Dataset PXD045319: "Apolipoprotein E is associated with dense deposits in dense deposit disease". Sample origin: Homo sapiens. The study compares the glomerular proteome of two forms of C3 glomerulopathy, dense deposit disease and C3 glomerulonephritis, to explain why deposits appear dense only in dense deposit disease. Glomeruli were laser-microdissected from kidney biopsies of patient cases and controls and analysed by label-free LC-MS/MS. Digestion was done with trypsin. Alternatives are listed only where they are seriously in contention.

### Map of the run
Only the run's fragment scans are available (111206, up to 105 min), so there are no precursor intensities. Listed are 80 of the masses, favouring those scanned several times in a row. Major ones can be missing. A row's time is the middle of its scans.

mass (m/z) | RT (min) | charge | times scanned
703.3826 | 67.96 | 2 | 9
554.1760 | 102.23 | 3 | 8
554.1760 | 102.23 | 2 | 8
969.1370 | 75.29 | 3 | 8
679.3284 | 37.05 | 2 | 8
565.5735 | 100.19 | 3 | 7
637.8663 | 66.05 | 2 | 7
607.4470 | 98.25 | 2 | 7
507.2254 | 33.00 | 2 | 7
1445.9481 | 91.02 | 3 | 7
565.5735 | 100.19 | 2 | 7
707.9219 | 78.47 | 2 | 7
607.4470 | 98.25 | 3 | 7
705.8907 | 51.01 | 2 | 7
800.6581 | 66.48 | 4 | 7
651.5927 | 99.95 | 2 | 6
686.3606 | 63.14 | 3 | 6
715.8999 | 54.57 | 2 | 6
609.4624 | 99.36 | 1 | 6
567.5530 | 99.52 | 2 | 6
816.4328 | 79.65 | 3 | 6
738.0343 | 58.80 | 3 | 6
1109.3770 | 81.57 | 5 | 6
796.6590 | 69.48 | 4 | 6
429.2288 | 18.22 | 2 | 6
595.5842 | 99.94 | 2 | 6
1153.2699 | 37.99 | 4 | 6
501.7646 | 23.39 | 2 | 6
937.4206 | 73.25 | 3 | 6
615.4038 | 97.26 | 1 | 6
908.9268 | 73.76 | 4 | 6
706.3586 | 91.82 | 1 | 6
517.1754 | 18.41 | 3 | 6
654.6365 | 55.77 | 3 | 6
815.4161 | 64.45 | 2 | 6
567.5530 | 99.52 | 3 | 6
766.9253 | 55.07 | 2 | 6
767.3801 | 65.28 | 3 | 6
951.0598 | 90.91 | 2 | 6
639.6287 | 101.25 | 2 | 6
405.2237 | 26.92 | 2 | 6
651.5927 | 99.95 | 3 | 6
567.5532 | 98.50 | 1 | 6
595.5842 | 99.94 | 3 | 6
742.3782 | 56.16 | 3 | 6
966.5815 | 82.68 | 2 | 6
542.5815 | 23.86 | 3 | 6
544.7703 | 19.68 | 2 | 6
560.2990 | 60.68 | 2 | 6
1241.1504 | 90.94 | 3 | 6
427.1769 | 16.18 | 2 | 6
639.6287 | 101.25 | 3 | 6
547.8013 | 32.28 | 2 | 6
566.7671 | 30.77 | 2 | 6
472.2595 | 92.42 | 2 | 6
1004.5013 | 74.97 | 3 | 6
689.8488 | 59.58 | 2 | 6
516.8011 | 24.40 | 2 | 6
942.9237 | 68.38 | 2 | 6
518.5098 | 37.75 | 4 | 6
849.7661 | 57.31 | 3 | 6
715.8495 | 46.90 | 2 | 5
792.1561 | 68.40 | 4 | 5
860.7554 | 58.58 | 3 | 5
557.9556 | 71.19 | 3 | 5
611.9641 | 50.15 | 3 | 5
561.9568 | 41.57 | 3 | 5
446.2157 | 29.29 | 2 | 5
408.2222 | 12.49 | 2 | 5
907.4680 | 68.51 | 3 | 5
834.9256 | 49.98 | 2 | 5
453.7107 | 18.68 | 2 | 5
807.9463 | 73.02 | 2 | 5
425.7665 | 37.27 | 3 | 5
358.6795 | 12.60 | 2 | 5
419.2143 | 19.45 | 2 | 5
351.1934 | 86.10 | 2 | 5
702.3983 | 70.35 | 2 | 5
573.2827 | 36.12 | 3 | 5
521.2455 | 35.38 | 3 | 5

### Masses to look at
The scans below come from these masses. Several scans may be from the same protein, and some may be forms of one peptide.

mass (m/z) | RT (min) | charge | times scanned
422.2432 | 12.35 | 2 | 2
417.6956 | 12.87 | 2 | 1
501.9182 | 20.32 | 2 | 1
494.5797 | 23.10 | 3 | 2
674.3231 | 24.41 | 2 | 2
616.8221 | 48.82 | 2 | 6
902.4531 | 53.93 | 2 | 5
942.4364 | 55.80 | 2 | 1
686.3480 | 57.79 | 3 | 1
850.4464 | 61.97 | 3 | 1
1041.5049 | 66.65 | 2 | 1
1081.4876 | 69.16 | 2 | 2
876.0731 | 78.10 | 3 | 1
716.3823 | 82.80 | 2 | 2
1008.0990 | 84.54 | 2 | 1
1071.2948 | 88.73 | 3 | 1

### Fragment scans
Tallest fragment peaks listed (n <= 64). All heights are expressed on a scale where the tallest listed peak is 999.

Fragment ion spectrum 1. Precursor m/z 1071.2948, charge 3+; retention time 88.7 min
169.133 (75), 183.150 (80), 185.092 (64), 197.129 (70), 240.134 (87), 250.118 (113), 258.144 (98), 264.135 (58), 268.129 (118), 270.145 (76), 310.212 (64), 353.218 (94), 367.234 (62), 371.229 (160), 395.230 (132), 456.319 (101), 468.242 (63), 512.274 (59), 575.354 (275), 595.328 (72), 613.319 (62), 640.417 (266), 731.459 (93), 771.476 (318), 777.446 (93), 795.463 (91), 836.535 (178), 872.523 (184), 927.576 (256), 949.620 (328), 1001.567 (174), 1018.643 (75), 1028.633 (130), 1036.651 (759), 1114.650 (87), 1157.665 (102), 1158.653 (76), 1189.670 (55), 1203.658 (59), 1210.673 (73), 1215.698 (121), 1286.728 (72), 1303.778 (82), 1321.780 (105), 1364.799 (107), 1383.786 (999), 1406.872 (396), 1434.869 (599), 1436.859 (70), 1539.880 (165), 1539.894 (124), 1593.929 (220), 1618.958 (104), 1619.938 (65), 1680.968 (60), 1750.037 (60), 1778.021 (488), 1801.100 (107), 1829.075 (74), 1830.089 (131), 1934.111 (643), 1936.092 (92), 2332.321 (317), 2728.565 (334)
Peaks accounted for: 575.354 -> y5, 771.476 -> y7, 872.523 -> y8, 1001.567 -> y9, 1114.650 -> y10, 1215.698 -> y11, 1286.728 -> y12, 1383.786 -> y13, 1593.929 -> y15, 1680.968 -> y16, 1778.021 -> y17, 640.417 -> b6, 836.535 -> b8, 949.620 -> b9, 1036.651 -> b10, 1321.780 -> b13, 1434.869 -> b14, 1618.958 -> b16, 1829.075 -> b18, 1018.643 -> b10-H2O, 1303.778 -> b13-H2O, 1406.872 -> a14, 1801.100 -> a18, 169.133 -> int(PV-CO), 185.092 -> int(SP), 197.129 -> int(PV), 240.134 -> int(LGS-H2O), 258.144 -> int(LGS), 270.145 -> int(PAT), 310.212 -> int(LPV), 371.229 -> int(LGSL), 395.230 -> int(LPSP), 512.274 -> int(PATLE), 613.319 -> int(PATLET), 1830.089 -> b18 M+1
Top hit: RLGSLLPVLSPTSLPSPLPATLETPVPAFLK
Reliability: confident

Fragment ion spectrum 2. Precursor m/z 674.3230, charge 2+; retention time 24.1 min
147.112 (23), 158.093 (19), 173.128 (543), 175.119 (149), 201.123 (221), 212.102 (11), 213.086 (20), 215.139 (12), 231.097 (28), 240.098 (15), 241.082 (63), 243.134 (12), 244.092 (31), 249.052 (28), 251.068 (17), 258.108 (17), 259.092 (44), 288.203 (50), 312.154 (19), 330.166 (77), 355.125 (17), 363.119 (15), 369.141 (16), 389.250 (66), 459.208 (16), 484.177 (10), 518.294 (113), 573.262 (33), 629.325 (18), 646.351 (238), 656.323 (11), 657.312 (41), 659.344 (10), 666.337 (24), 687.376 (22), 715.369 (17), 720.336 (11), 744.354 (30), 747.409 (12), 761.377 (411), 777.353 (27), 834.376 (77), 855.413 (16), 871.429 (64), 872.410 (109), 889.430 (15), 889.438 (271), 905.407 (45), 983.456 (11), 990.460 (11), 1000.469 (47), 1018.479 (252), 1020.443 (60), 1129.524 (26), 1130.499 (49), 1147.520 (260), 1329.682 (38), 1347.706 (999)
Peaks accounted for: 175.119 -> y1, 288.203 -> y2, 389.250 -> y3, 518.294 -> y4, 646.351 -> y5, 761.377 -> y6, 889.438 -> y7, 1018.479 -> y8, 1147.520 -> y9, 201.123 -> b2, 330.166 -> b3, 459.208 -> b4, 158.093 -> y1-NH3, 629.325 -> y5-NH3, 744.354 -> y6-NH3, 871.429 -> y7-H2O, 872.410 -> y7-NH3, 1000.469 -> y8-H2O, 1130.499 -> y9-NH3, 312.154 -> b3-H2O, 173.128 -> a2, 213.086 -> int(ET-H2O), 215.139 -> int(TL), 231.097 -> int(ET), 240.098 -> int(EQ-H2O), 241.082 -> int(EE-H2O), 243.134 -> int(LE), 244.092 -> int(QD), 258.108 -> int(EQ), 259.092 -> int(EE)
Top hit: SLEEQDQETLR
Reliability: confident

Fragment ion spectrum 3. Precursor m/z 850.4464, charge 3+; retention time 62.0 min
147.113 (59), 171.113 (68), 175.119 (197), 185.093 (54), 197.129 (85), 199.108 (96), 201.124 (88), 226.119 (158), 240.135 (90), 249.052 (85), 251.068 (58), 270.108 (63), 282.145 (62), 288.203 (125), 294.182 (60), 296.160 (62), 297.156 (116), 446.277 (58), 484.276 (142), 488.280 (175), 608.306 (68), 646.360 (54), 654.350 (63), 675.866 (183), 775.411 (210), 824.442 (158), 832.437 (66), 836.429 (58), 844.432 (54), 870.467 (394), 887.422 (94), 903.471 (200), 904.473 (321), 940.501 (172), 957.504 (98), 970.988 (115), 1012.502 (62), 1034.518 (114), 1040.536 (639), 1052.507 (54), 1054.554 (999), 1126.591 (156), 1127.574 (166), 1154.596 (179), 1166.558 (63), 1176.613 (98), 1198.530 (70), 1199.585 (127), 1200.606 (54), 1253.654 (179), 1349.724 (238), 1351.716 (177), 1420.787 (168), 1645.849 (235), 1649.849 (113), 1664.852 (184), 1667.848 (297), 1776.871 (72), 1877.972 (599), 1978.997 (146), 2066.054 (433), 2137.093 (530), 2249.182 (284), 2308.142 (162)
Peaks accounted for: no ion series assigned
Top hit: unidentified

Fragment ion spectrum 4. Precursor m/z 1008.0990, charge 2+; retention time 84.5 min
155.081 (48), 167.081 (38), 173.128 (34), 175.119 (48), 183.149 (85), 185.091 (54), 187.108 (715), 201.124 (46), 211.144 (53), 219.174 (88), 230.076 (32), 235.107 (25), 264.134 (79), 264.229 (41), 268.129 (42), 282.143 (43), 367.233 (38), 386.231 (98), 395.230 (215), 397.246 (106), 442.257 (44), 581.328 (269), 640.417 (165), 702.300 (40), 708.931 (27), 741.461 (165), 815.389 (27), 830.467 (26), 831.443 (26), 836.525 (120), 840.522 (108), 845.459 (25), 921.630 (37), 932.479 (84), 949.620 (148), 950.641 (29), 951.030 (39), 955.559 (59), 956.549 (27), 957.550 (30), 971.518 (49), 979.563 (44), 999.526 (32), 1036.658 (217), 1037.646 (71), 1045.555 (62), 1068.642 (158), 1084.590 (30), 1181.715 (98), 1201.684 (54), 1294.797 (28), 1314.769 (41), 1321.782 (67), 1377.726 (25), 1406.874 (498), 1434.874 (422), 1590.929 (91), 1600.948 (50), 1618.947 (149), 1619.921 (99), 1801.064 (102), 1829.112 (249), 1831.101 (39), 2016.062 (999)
Relative to scan 1, the neutral mass is about 1196.68 Da lighter. Shared peaks include scan 1's b6, b8, b9, b10, b13, b14, b16 and b18. Moved by the same mass: scan 1's y13 to 187.108 (y2 here), y15 to 397.246 (y4 here), y17 to 581.328 (y6 here).
Peaks accounted for: 187.108 -> y2, 397.246 -> y4, 581.328 -> y6, 979.563 -> y10, 640.417 -> b6, 836.525 -> b8, 949.620 -> b9, 1036.658 -> b10, 1321.782 -> b13, 1434.874 -> b14, 1618.947 -> b16, 1829.112 -> b18, 708.931 -> b14-H2O++, 1600.948 -> b16-H2O, 921.630 -> a9, 1406.874 -> a14, 264.134 -> int(PSP-H2O), 282.143 -> int(PSP), 395.230 -> int(LPSP)
Top hit: RLGSLLPVLSPTSLPSPLPA
Reliability: probable

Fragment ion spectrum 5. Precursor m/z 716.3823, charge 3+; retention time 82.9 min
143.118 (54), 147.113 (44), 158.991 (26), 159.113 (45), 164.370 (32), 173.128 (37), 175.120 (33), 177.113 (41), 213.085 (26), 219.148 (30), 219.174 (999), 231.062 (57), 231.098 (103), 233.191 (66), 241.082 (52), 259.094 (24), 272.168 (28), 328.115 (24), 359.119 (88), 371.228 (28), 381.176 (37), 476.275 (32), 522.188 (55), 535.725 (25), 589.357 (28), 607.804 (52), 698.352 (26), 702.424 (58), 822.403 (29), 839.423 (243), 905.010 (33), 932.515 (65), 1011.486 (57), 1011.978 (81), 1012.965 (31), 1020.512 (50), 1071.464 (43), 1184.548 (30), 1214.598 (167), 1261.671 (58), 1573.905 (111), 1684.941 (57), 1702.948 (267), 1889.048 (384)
Peaks accounted for: 147.113 -> y1, 476.275 -> y4, 589.357 -> y5, 932.515 -> y8, 1261.671 -> y11, 1573.905 -> y14, 1702.948 -> y15, 1889.048 -> y17, 259.094 -> b2, 1684.941 -> y15-H2O, 241.082 -> b2-H2O, 328.115 -> b3-H2O, 231.098 -> a2
Top hit: EESVEAVK[Methyl]SLETEILESLK
Reliability: unlikely

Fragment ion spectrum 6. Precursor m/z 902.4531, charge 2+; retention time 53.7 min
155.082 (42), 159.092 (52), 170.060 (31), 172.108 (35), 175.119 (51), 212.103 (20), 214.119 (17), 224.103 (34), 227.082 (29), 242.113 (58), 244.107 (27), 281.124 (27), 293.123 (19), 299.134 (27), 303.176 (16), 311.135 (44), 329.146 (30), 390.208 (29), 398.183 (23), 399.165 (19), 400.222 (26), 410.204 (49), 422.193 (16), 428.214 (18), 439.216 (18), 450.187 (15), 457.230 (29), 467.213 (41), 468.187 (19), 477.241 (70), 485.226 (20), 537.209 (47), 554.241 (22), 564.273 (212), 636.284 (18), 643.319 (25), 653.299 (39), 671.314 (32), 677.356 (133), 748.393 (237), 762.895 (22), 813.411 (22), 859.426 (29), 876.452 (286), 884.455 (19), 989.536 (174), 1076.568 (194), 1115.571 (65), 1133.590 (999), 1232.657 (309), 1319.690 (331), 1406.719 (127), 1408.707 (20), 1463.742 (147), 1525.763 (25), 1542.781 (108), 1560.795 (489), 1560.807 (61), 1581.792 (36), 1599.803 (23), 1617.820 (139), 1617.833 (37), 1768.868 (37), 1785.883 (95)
Peaks accounted for: 175.119 -> y1, 303.176 -> y2, 390.208 -> y3, 477.241 -> y4, 564.273 -> y5, 677.356 -> y6, 748.393 -> y7, 876.452 -> y8, 989.536 -> y9, 1076.568 -> y10, 1133.590 -> y11, 1232.657 -> y12, 1319.690 -> y13, 1406.719 -> y14, 1463.742 -> y15, 1560.795 -> y16, 1617.820 -> y17, 244.107 -> b2, 398.183 -> b4, 671.314 -> b7, 859.426 -> y8-NH3, 1115.571 -> y11-H2O, 1542.781 -> y16-H2O, 1599.803 -> y17-H2O, 554.241 -> b6-H2O, 653.299 -> b7-H2O, 643.319 -> a7, 155.082 -> int(GP), 212.103 -> int(GPG), 224.103 -> int(PGS-H2O), 242.113 -> int(PGS), 299.134 -> int(GPGS), 329.146 -> int(PGSS), 400.222 -> int(SLQA), 428.214 -> int(PGSSV), 159.092 -> imm. W
Top hit: WGPGSSVGSLQALSSSQR
Reliability: confident

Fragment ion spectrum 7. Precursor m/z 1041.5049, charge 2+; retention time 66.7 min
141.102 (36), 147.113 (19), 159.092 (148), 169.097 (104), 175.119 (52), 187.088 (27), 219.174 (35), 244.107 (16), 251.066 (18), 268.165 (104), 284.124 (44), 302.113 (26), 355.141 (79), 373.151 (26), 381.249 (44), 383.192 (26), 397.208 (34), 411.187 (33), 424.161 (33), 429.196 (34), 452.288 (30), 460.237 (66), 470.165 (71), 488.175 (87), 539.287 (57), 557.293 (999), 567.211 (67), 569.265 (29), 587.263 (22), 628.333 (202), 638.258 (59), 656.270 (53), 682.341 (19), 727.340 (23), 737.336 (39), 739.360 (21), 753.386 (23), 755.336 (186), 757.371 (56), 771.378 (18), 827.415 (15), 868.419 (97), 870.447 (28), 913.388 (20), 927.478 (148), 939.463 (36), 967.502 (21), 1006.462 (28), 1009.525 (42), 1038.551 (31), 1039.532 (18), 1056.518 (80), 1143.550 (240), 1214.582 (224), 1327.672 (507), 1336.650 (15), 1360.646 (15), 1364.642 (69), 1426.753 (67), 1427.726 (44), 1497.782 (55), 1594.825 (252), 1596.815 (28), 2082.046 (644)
Peaks accounted for: 147.113 -> y1, 460.237 -> y4, 557.293 -> y5, 628.333 -> y6, 757.371 -> y7, 870.447 -> y8, 927.478 -> y9, 1056.518 -> y10, 1143.550 -> y11, 1214.582 -> y12, 1327.672 -> y13, 1426.753 -> y14, 1497.782 -> y15, 1594.825 -> y16, 373.151 -> b3, 488.175 -> b4, 656.270 -> b6, 755.336 -> b7, 868.419 -> b8, 939.463 -> b9, 539.287 -> y5-H2O, 739.360 -> y7-H2O, 355.141 -> b3-H2O, 470.165 -> b4-H2O, 567.211 -> b5-H2O, 638.258 -> b6-H2O, 737.336 -> b7-H2O, 727.340 -> a7, 141.102 -> int(PA-CO), 169.097 -> int(PA), 244.107 -> int(GW), 268.165 -> int(PAV), 284.124 -> int(DPA), 302.113 -> int(WD), 381.249 -> int(PAVL), 383.192 -> int(DPAV), 411.187 -> int(PPSE), 429.196 -> int(EGLE), 452.288 -> int(PAVLA), 159.092 -> imm. W
Top hit: EGWDPAVLASEGLEAPPSEK
Reliability: confident

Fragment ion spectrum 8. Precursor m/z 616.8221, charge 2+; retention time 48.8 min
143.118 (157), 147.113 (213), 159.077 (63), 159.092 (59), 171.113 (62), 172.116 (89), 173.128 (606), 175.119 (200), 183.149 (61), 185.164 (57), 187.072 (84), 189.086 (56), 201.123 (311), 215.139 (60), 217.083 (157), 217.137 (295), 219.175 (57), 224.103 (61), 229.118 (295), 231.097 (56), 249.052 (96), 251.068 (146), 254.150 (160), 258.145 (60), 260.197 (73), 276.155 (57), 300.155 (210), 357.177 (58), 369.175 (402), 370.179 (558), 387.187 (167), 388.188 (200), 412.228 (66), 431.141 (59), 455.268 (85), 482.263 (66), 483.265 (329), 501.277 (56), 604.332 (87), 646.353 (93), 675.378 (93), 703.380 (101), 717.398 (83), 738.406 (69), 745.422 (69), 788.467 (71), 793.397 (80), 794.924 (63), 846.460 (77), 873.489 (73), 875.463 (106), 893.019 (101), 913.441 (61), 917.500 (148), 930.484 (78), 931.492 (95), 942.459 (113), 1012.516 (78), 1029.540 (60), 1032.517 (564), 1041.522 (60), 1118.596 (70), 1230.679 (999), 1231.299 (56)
Peaks accounted for: 147.113 -> y1, 260.197 -> y2, 604.332 -> y5, 846.460 -> y7, 1032.517 -> y9, 201.123 -> b2, 258.145 -> b3, 387.187 -> b4, 369.175 -> b4-H2O, 173.128 -> a2, 300.155 -> int(LGE)
Top hit: SLGEEIQESLK
Reliability: confident

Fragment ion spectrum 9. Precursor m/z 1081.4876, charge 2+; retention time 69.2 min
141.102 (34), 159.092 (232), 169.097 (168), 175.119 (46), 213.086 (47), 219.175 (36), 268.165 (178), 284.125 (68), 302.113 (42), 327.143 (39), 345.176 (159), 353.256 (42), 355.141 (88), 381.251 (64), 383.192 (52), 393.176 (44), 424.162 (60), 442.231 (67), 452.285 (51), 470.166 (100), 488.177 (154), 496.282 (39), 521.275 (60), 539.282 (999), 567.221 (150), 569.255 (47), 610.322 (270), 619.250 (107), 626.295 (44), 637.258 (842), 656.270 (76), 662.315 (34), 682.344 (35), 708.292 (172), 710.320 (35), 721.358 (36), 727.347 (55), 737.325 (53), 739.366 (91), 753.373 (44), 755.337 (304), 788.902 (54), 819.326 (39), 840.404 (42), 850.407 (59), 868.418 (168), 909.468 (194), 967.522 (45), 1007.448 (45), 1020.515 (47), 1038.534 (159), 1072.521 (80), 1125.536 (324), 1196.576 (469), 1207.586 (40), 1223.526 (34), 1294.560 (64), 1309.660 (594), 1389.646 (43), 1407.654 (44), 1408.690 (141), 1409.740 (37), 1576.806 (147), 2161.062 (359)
Against scan 7, this peptide measures about 79.97 Da heavier. Recurring here: that scan's b4, b6, b7 and b8. Shifted by that mass: scan 7's y5 to 637.258, y6 to 708.292, y9 to 1007.448, y11 to 1223.526, y12 to 1294.560.
Peaks accounted for: 637.258 -> y5, 708.292 -> y6, 1007.448 -> y9, 1223.526 -> y11, 1294.560 -> y12, 1407.654 -> y13, 488.177 -> b4, 656.270 -> b6, 755.337 -> b7, 868.418 -> b8, 345.176 -> y3-H3PO4, 442.231 -> y4-H3PO4, 539.282 -> y5-H3PO4, 619.250 -> y5-H2O, 610.322 -> y6-H3PO4, 739.366 -> y7-H3PO4, 819.326 -> y7-H2O, 909.468 -> y9-H3PO4, 1125.536 -> y11-H3PO4, 1196.576 -> y12-H3PO4, 1309.660 -> y13-H3PO4, 1389.646 -> y13-H2O, 1576.806 -> y16-H3PO4, 788.902 -> y16-H3PO4++, 355.141 -> b3-H2O, 470.166 -> b4-H2O, 567.221 -> b5-H2O, 737.325 -> b7-H2O, 850.407 -> b8-H2O, 727.347 -> a7, 141.102 -> int(PA-CO), 169.097 -> int(PA), 213.086 -> int(DP), 268.165 -> int(PAV), 284.125 -> int(DPA), 302.113 -> int(WD), 381.251 -> int(PAVL), 383.192 -> int(DPAV), 452.285 -> int(PAVLA), 159.092 -> imm. W
Top hit: EGWDPAVLASEGLEAPPS[Phospho]EK
Reliability: probable

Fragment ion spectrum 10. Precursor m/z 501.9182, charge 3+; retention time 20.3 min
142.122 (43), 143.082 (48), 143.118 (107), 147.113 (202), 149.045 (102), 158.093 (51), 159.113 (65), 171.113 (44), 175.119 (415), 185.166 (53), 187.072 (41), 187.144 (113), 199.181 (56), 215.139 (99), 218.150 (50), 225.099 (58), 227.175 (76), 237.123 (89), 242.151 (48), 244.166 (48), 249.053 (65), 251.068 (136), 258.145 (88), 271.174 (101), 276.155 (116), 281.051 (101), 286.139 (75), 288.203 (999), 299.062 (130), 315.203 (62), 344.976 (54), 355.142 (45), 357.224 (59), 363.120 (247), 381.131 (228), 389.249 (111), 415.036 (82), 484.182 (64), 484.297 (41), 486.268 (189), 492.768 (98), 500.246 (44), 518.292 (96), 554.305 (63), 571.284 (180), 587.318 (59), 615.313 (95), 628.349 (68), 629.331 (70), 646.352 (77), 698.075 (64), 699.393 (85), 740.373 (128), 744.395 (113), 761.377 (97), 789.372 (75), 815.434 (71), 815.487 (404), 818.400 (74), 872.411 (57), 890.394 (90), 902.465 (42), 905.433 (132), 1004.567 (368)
Relative to scan 2, this peptide measures about 156.10 Da heavier. The peaks in common include scan 2's y1, y2, y3, y4, y5 and y6. Moved by the same mass: scan 2's b2 to 357.224 (b3 here), b3 to 486.268 (b4 here), b4 to 615.313 (b5 here).
Peaks accounted for: 175.119 -> y1, 288.203 -> y2, 389.249 -> y3, 518.292 -> y4, 646.352 -> y5, 761.377 -> y6, 357.224 -> b3, 486.268 -> b4, 615.313 -> b5, 158.093 -> y1-NH3, 271.174 -> y2-NH3, 629.331 -> y5-NH3, 872.411 -> y7-NH3, 587.318 -> a5
Top hit: RSLEEQDQETLR
Reliability: confident

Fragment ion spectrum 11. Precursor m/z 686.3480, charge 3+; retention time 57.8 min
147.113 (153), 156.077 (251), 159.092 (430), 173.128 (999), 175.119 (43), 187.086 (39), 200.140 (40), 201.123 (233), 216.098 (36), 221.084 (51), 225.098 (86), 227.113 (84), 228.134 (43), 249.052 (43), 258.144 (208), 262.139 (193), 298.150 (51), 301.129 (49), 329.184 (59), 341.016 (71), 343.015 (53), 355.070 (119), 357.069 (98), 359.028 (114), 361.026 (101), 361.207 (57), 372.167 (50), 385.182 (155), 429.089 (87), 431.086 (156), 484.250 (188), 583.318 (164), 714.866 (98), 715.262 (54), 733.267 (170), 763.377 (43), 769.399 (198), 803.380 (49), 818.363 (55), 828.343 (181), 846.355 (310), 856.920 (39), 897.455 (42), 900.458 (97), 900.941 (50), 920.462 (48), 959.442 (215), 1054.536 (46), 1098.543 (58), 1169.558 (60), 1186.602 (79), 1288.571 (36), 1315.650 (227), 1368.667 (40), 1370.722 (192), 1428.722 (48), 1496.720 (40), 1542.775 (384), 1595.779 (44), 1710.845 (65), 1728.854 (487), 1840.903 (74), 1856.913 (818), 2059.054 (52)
Peaks accounted for: 147.113 -> y1, 262.139 -> y2, 361.207 -> y3, 803.380 -> y7, 1186.602 -> y10, 1315.650 -> y11, 1428.722 -> y12, 714.866 -> y12++, 1542.775 -> y13, 1728.854 -> y14, 900.458 -> y15++, 1856.913 -> y16, 201.123 -> b2, 258.144 -> b3, 329.184 -> b4, 1098.543 -> b10, 763.377 -> y13-NH3++, 1710.845 -> y14-H2O, 173.128 -> a2, 200.140 -> int(NL-CO), 228.134 -> int(NL), 301.129 -> int(WN), 372.167 -> int(AWN), 159.092 -> imm. W
Top hit: SLGAWNLENLRSPEEVDK
Reliability: confident

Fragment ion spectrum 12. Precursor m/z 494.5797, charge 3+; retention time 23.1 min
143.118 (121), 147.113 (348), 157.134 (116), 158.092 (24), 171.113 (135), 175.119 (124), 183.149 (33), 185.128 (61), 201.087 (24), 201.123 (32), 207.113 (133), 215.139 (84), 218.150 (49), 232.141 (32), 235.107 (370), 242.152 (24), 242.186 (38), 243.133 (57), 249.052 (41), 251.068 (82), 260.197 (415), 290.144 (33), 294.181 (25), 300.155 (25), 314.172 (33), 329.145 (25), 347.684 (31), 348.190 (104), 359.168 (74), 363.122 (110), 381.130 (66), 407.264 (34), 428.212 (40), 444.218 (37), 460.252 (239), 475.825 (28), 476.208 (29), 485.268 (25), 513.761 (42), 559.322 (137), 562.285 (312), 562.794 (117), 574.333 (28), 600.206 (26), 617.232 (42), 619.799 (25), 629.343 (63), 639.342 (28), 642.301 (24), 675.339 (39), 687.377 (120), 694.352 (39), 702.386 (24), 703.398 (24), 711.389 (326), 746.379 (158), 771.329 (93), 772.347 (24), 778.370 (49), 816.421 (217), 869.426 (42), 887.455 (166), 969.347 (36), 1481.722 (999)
Peaks accounted for: 175.119 -> y1, 232.141 -> y2, 711.389 -> y6, 513.761 -> y8++, 562.285 -> y9++, 619.799 -> y10++, 359.168 -> b3, 642.301 -> b5, 158.092 -> y1-NH3, 347.684 -> y6-NH3++, 1481.722 -> precursor
Top hit: SRDPWEPPREGR
Reliability: confident
Likely interfering peptide: VAEQVGIDR/2 at m/z 493.77, with 171.113 -> b2, 290.144 -> y2, 300.155 -> b3, 428.212 -> b4, 460.252 -> y4, 559.322 -> y5, 687.377 -> y6, 816.421 -> y7, 887.455 -> y8

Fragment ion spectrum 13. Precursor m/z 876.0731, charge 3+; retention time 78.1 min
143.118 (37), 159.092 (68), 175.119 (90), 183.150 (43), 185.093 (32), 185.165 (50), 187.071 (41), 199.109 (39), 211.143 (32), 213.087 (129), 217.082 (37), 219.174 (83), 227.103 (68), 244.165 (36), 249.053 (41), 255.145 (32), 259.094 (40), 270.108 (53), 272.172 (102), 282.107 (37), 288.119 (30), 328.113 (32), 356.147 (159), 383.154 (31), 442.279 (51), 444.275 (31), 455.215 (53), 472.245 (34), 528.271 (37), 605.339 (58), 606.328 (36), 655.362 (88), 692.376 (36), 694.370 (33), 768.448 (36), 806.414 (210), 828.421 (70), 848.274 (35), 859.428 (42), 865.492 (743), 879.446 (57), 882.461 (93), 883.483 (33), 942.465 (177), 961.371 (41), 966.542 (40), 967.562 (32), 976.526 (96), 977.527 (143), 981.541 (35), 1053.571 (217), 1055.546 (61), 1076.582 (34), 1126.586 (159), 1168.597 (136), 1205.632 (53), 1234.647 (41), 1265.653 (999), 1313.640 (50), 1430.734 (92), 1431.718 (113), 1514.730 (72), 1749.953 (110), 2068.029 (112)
Peaks accounted for: 175.119 -> y1, 655.362 -> y5, 768.448 -> y6, 865.492 -> y7, 966.542 -> y8, 1053.571 -> y9, 1168.597 -> y10, 1265.653 -> y11, 259.094 -> b2, 848.274 -> b7, 961.371 -> b8, 328.113 -> b3-H2O, 183.150 -> int(LP-CO), 185.093 -> int(PD-CO), 187.071 -> int(GE), 199.109 -> int(TP), 211.143 -> int(LP), 213.087 -> int(PD), 217.082 -> int(ES), 270.108 -> int(GET-H2O), 288.119 -> int(GET)
Top hit: EESEEDELGETLPDSTPLGFYLR
Reliability: confident

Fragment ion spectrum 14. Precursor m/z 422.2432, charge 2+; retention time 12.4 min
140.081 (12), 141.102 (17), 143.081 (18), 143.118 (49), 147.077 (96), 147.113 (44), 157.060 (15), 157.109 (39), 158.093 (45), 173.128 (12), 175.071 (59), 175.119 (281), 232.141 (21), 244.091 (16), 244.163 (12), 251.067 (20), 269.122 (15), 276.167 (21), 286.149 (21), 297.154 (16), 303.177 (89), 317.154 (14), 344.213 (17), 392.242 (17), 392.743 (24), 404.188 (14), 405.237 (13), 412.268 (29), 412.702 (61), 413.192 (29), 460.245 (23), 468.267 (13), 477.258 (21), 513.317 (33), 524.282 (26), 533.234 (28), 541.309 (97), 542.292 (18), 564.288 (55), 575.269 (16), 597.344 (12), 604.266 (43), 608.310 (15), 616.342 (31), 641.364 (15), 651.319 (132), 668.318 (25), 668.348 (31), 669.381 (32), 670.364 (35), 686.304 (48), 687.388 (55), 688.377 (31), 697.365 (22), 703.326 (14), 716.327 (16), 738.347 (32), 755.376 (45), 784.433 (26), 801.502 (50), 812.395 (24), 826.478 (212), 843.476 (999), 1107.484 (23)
Peaks accounted for: 175.119 -> y1, 303.177 -> y2, 616.342 -> y5, 687.388 -> y6, 412.268 -> b4, 541.309 -> b5, 669.381 -> b6, 157.109 -> y1-H2O, 158.093 -> y1-NH3, 286.149 -> y2-NH3, 670.364 -> y6-NH3, 524.282 -> b5-NH3, 513.317 -> a5, 843.476 -> precursor
Top hit: RAALEQR
Reliability: confident

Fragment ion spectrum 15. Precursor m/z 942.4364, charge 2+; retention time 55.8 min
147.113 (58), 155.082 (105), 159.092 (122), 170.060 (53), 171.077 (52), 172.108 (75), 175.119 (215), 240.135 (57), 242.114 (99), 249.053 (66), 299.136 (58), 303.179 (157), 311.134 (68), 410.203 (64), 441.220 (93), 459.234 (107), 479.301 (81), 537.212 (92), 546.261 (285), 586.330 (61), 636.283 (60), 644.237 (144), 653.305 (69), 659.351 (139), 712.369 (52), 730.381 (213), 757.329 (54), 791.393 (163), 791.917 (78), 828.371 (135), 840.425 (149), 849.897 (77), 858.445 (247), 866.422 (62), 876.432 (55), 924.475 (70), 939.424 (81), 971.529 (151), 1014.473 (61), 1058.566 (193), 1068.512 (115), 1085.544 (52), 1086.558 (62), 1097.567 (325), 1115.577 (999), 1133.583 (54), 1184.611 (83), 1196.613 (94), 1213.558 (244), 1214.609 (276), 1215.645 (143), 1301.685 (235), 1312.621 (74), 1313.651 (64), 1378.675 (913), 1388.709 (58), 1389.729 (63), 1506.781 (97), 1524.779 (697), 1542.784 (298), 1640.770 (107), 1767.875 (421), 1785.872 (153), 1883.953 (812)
Against scan 6, the neutral mass is about 79.97 Da heavier. Recurring here: scan 6's y1 and y2. Moved by the same mass: scan 6's y5 to 644.237, y6 to 757.329, y7 to 828.371, y11 to 1213.558, y12 to 1312.621.
Peaks accounted for: 175.119 -> y1, 303.179 -> y2, 644.237 -> y5, 757.329 -> y6, 828.371 -> y7, 1213.558 -> y11, 1312.621 -> y12, 1640.770 -> y16, 459.234 -> y4-H3PO4, 546.261 -> y5-H3PO4, 659.351 -> y6-H3PO4, 730.381 -> y7-H3PO4, 858.445 -> y8-H3PO4, 971.529 -> y9-H3PO4, 1058.566 -> y10-H3PO4, 1115.577 -> y11-H3PO4, 1301.685 -> y13-H3PO4, 1388.709 -> y14-H3PO4, 1542.784 -> y16-H3PO4, 653.305 -> b7-H2O, 242.114 -> int(PGS), 299.136 -> int(GPGS), 159.092 -> imm. W
Top hit: WGPGSSVGSLQALSSS[Phospho]QR
Reliability: likely
Other possibilities: WGPGSSVGSLQALSS[Phospho]SQR, unlikely
The peaks do not settle the modification site.

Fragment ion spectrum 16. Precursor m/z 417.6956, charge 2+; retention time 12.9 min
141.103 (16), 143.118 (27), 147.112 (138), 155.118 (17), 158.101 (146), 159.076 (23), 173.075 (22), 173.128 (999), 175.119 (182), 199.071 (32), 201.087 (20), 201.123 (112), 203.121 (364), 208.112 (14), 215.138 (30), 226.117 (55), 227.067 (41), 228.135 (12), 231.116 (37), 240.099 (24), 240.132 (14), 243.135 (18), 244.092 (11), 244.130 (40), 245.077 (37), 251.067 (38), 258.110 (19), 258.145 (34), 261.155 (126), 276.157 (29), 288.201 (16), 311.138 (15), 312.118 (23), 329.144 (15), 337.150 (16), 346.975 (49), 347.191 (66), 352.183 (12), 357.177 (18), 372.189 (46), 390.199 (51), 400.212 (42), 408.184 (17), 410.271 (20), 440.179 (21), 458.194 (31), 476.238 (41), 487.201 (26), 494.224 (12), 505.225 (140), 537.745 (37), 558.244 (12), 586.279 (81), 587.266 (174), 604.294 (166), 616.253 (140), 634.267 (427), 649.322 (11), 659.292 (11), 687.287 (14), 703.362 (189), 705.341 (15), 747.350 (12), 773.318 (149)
Peaks accounted for: 147.112 -> y1, 261.155 -> y2, 390.199 -> y3, 505.225 -> y4, 634.267 -> y5, 747.350 -> y6, 201.123 -> b2, 244.130 -> y2-NH3, 372.189 -> y3-H2O, 616.253 -> y5-H2O, 173.128 -> a2, 215.138 -> int(LE-CO), 227.067 -> int(ED-H2O), 243.135 -> int(LE), 244.092 -> int(EN), 245.077 -> int(ED), 487.201 -> int(LEDE)
Top hit: SLEDENK
Reliability: confident
Likely interfering peptide: MVQEAEK/2 at m/z 417.70, with 231.116 -> b2, 276.157 -> y2, 347.191 -> y3, 476.238 -> y4, 604.294 -> y5, 703.362 -> y6

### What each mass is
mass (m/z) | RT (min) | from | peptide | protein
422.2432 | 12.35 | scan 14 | RAALEQR | NES (or a close relative)
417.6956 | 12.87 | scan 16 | SLEDENK | NES
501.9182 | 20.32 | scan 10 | RSLEEQDQETLR | NES
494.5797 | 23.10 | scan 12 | SRDPWEPPREGR | NES
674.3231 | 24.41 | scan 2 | SLEEQDQETLR | NES
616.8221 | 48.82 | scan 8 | SLGEEIQESLK | NES
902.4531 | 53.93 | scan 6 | WGPGSSVGSLQALSSSQR | NES
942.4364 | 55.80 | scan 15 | WGPGSSVGSLQALSSS[Phospho]QR (site uncertain) | NES
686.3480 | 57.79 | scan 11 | SLGAWNLENLRSPEEVDK | NES
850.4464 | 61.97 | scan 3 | unassigned | -
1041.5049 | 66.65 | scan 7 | EGWDPAVLASEGLEAPPSEK | NES
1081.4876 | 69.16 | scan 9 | EGWDPAVLASEGLEAPPS[Phospho]EK | NES
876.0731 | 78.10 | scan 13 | EESEEDELGETLPDSTPLGFYLR | NES
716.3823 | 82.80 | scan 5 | EESVEAVK[Methyl]SLETEILESLK (only a guess) | NES, if the peptide is right
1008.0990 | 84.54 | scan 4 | RLGSLLPVLSPTSLPSPLPA | NES
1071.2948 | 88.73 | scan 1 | RLGSLLPVLSPTSLPSPLPATLETPVPAFLK | NES

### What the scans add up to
- Scans 1, 2, 4, 6, 7, 8, 9, 10, 11, 12, 13, 14, 15 and 16: 12 peptides of Nestin (NES, P48681). These scans cover residues 239-245, 343-373, 548-558, 702-708, 745-756, 894-911, 1161-1172, 1284-1306, 1330-1349 and 1437-1454 of its 1621 residues. 1 of the peptides could also come from a close relative. Scan 5 may belong here too.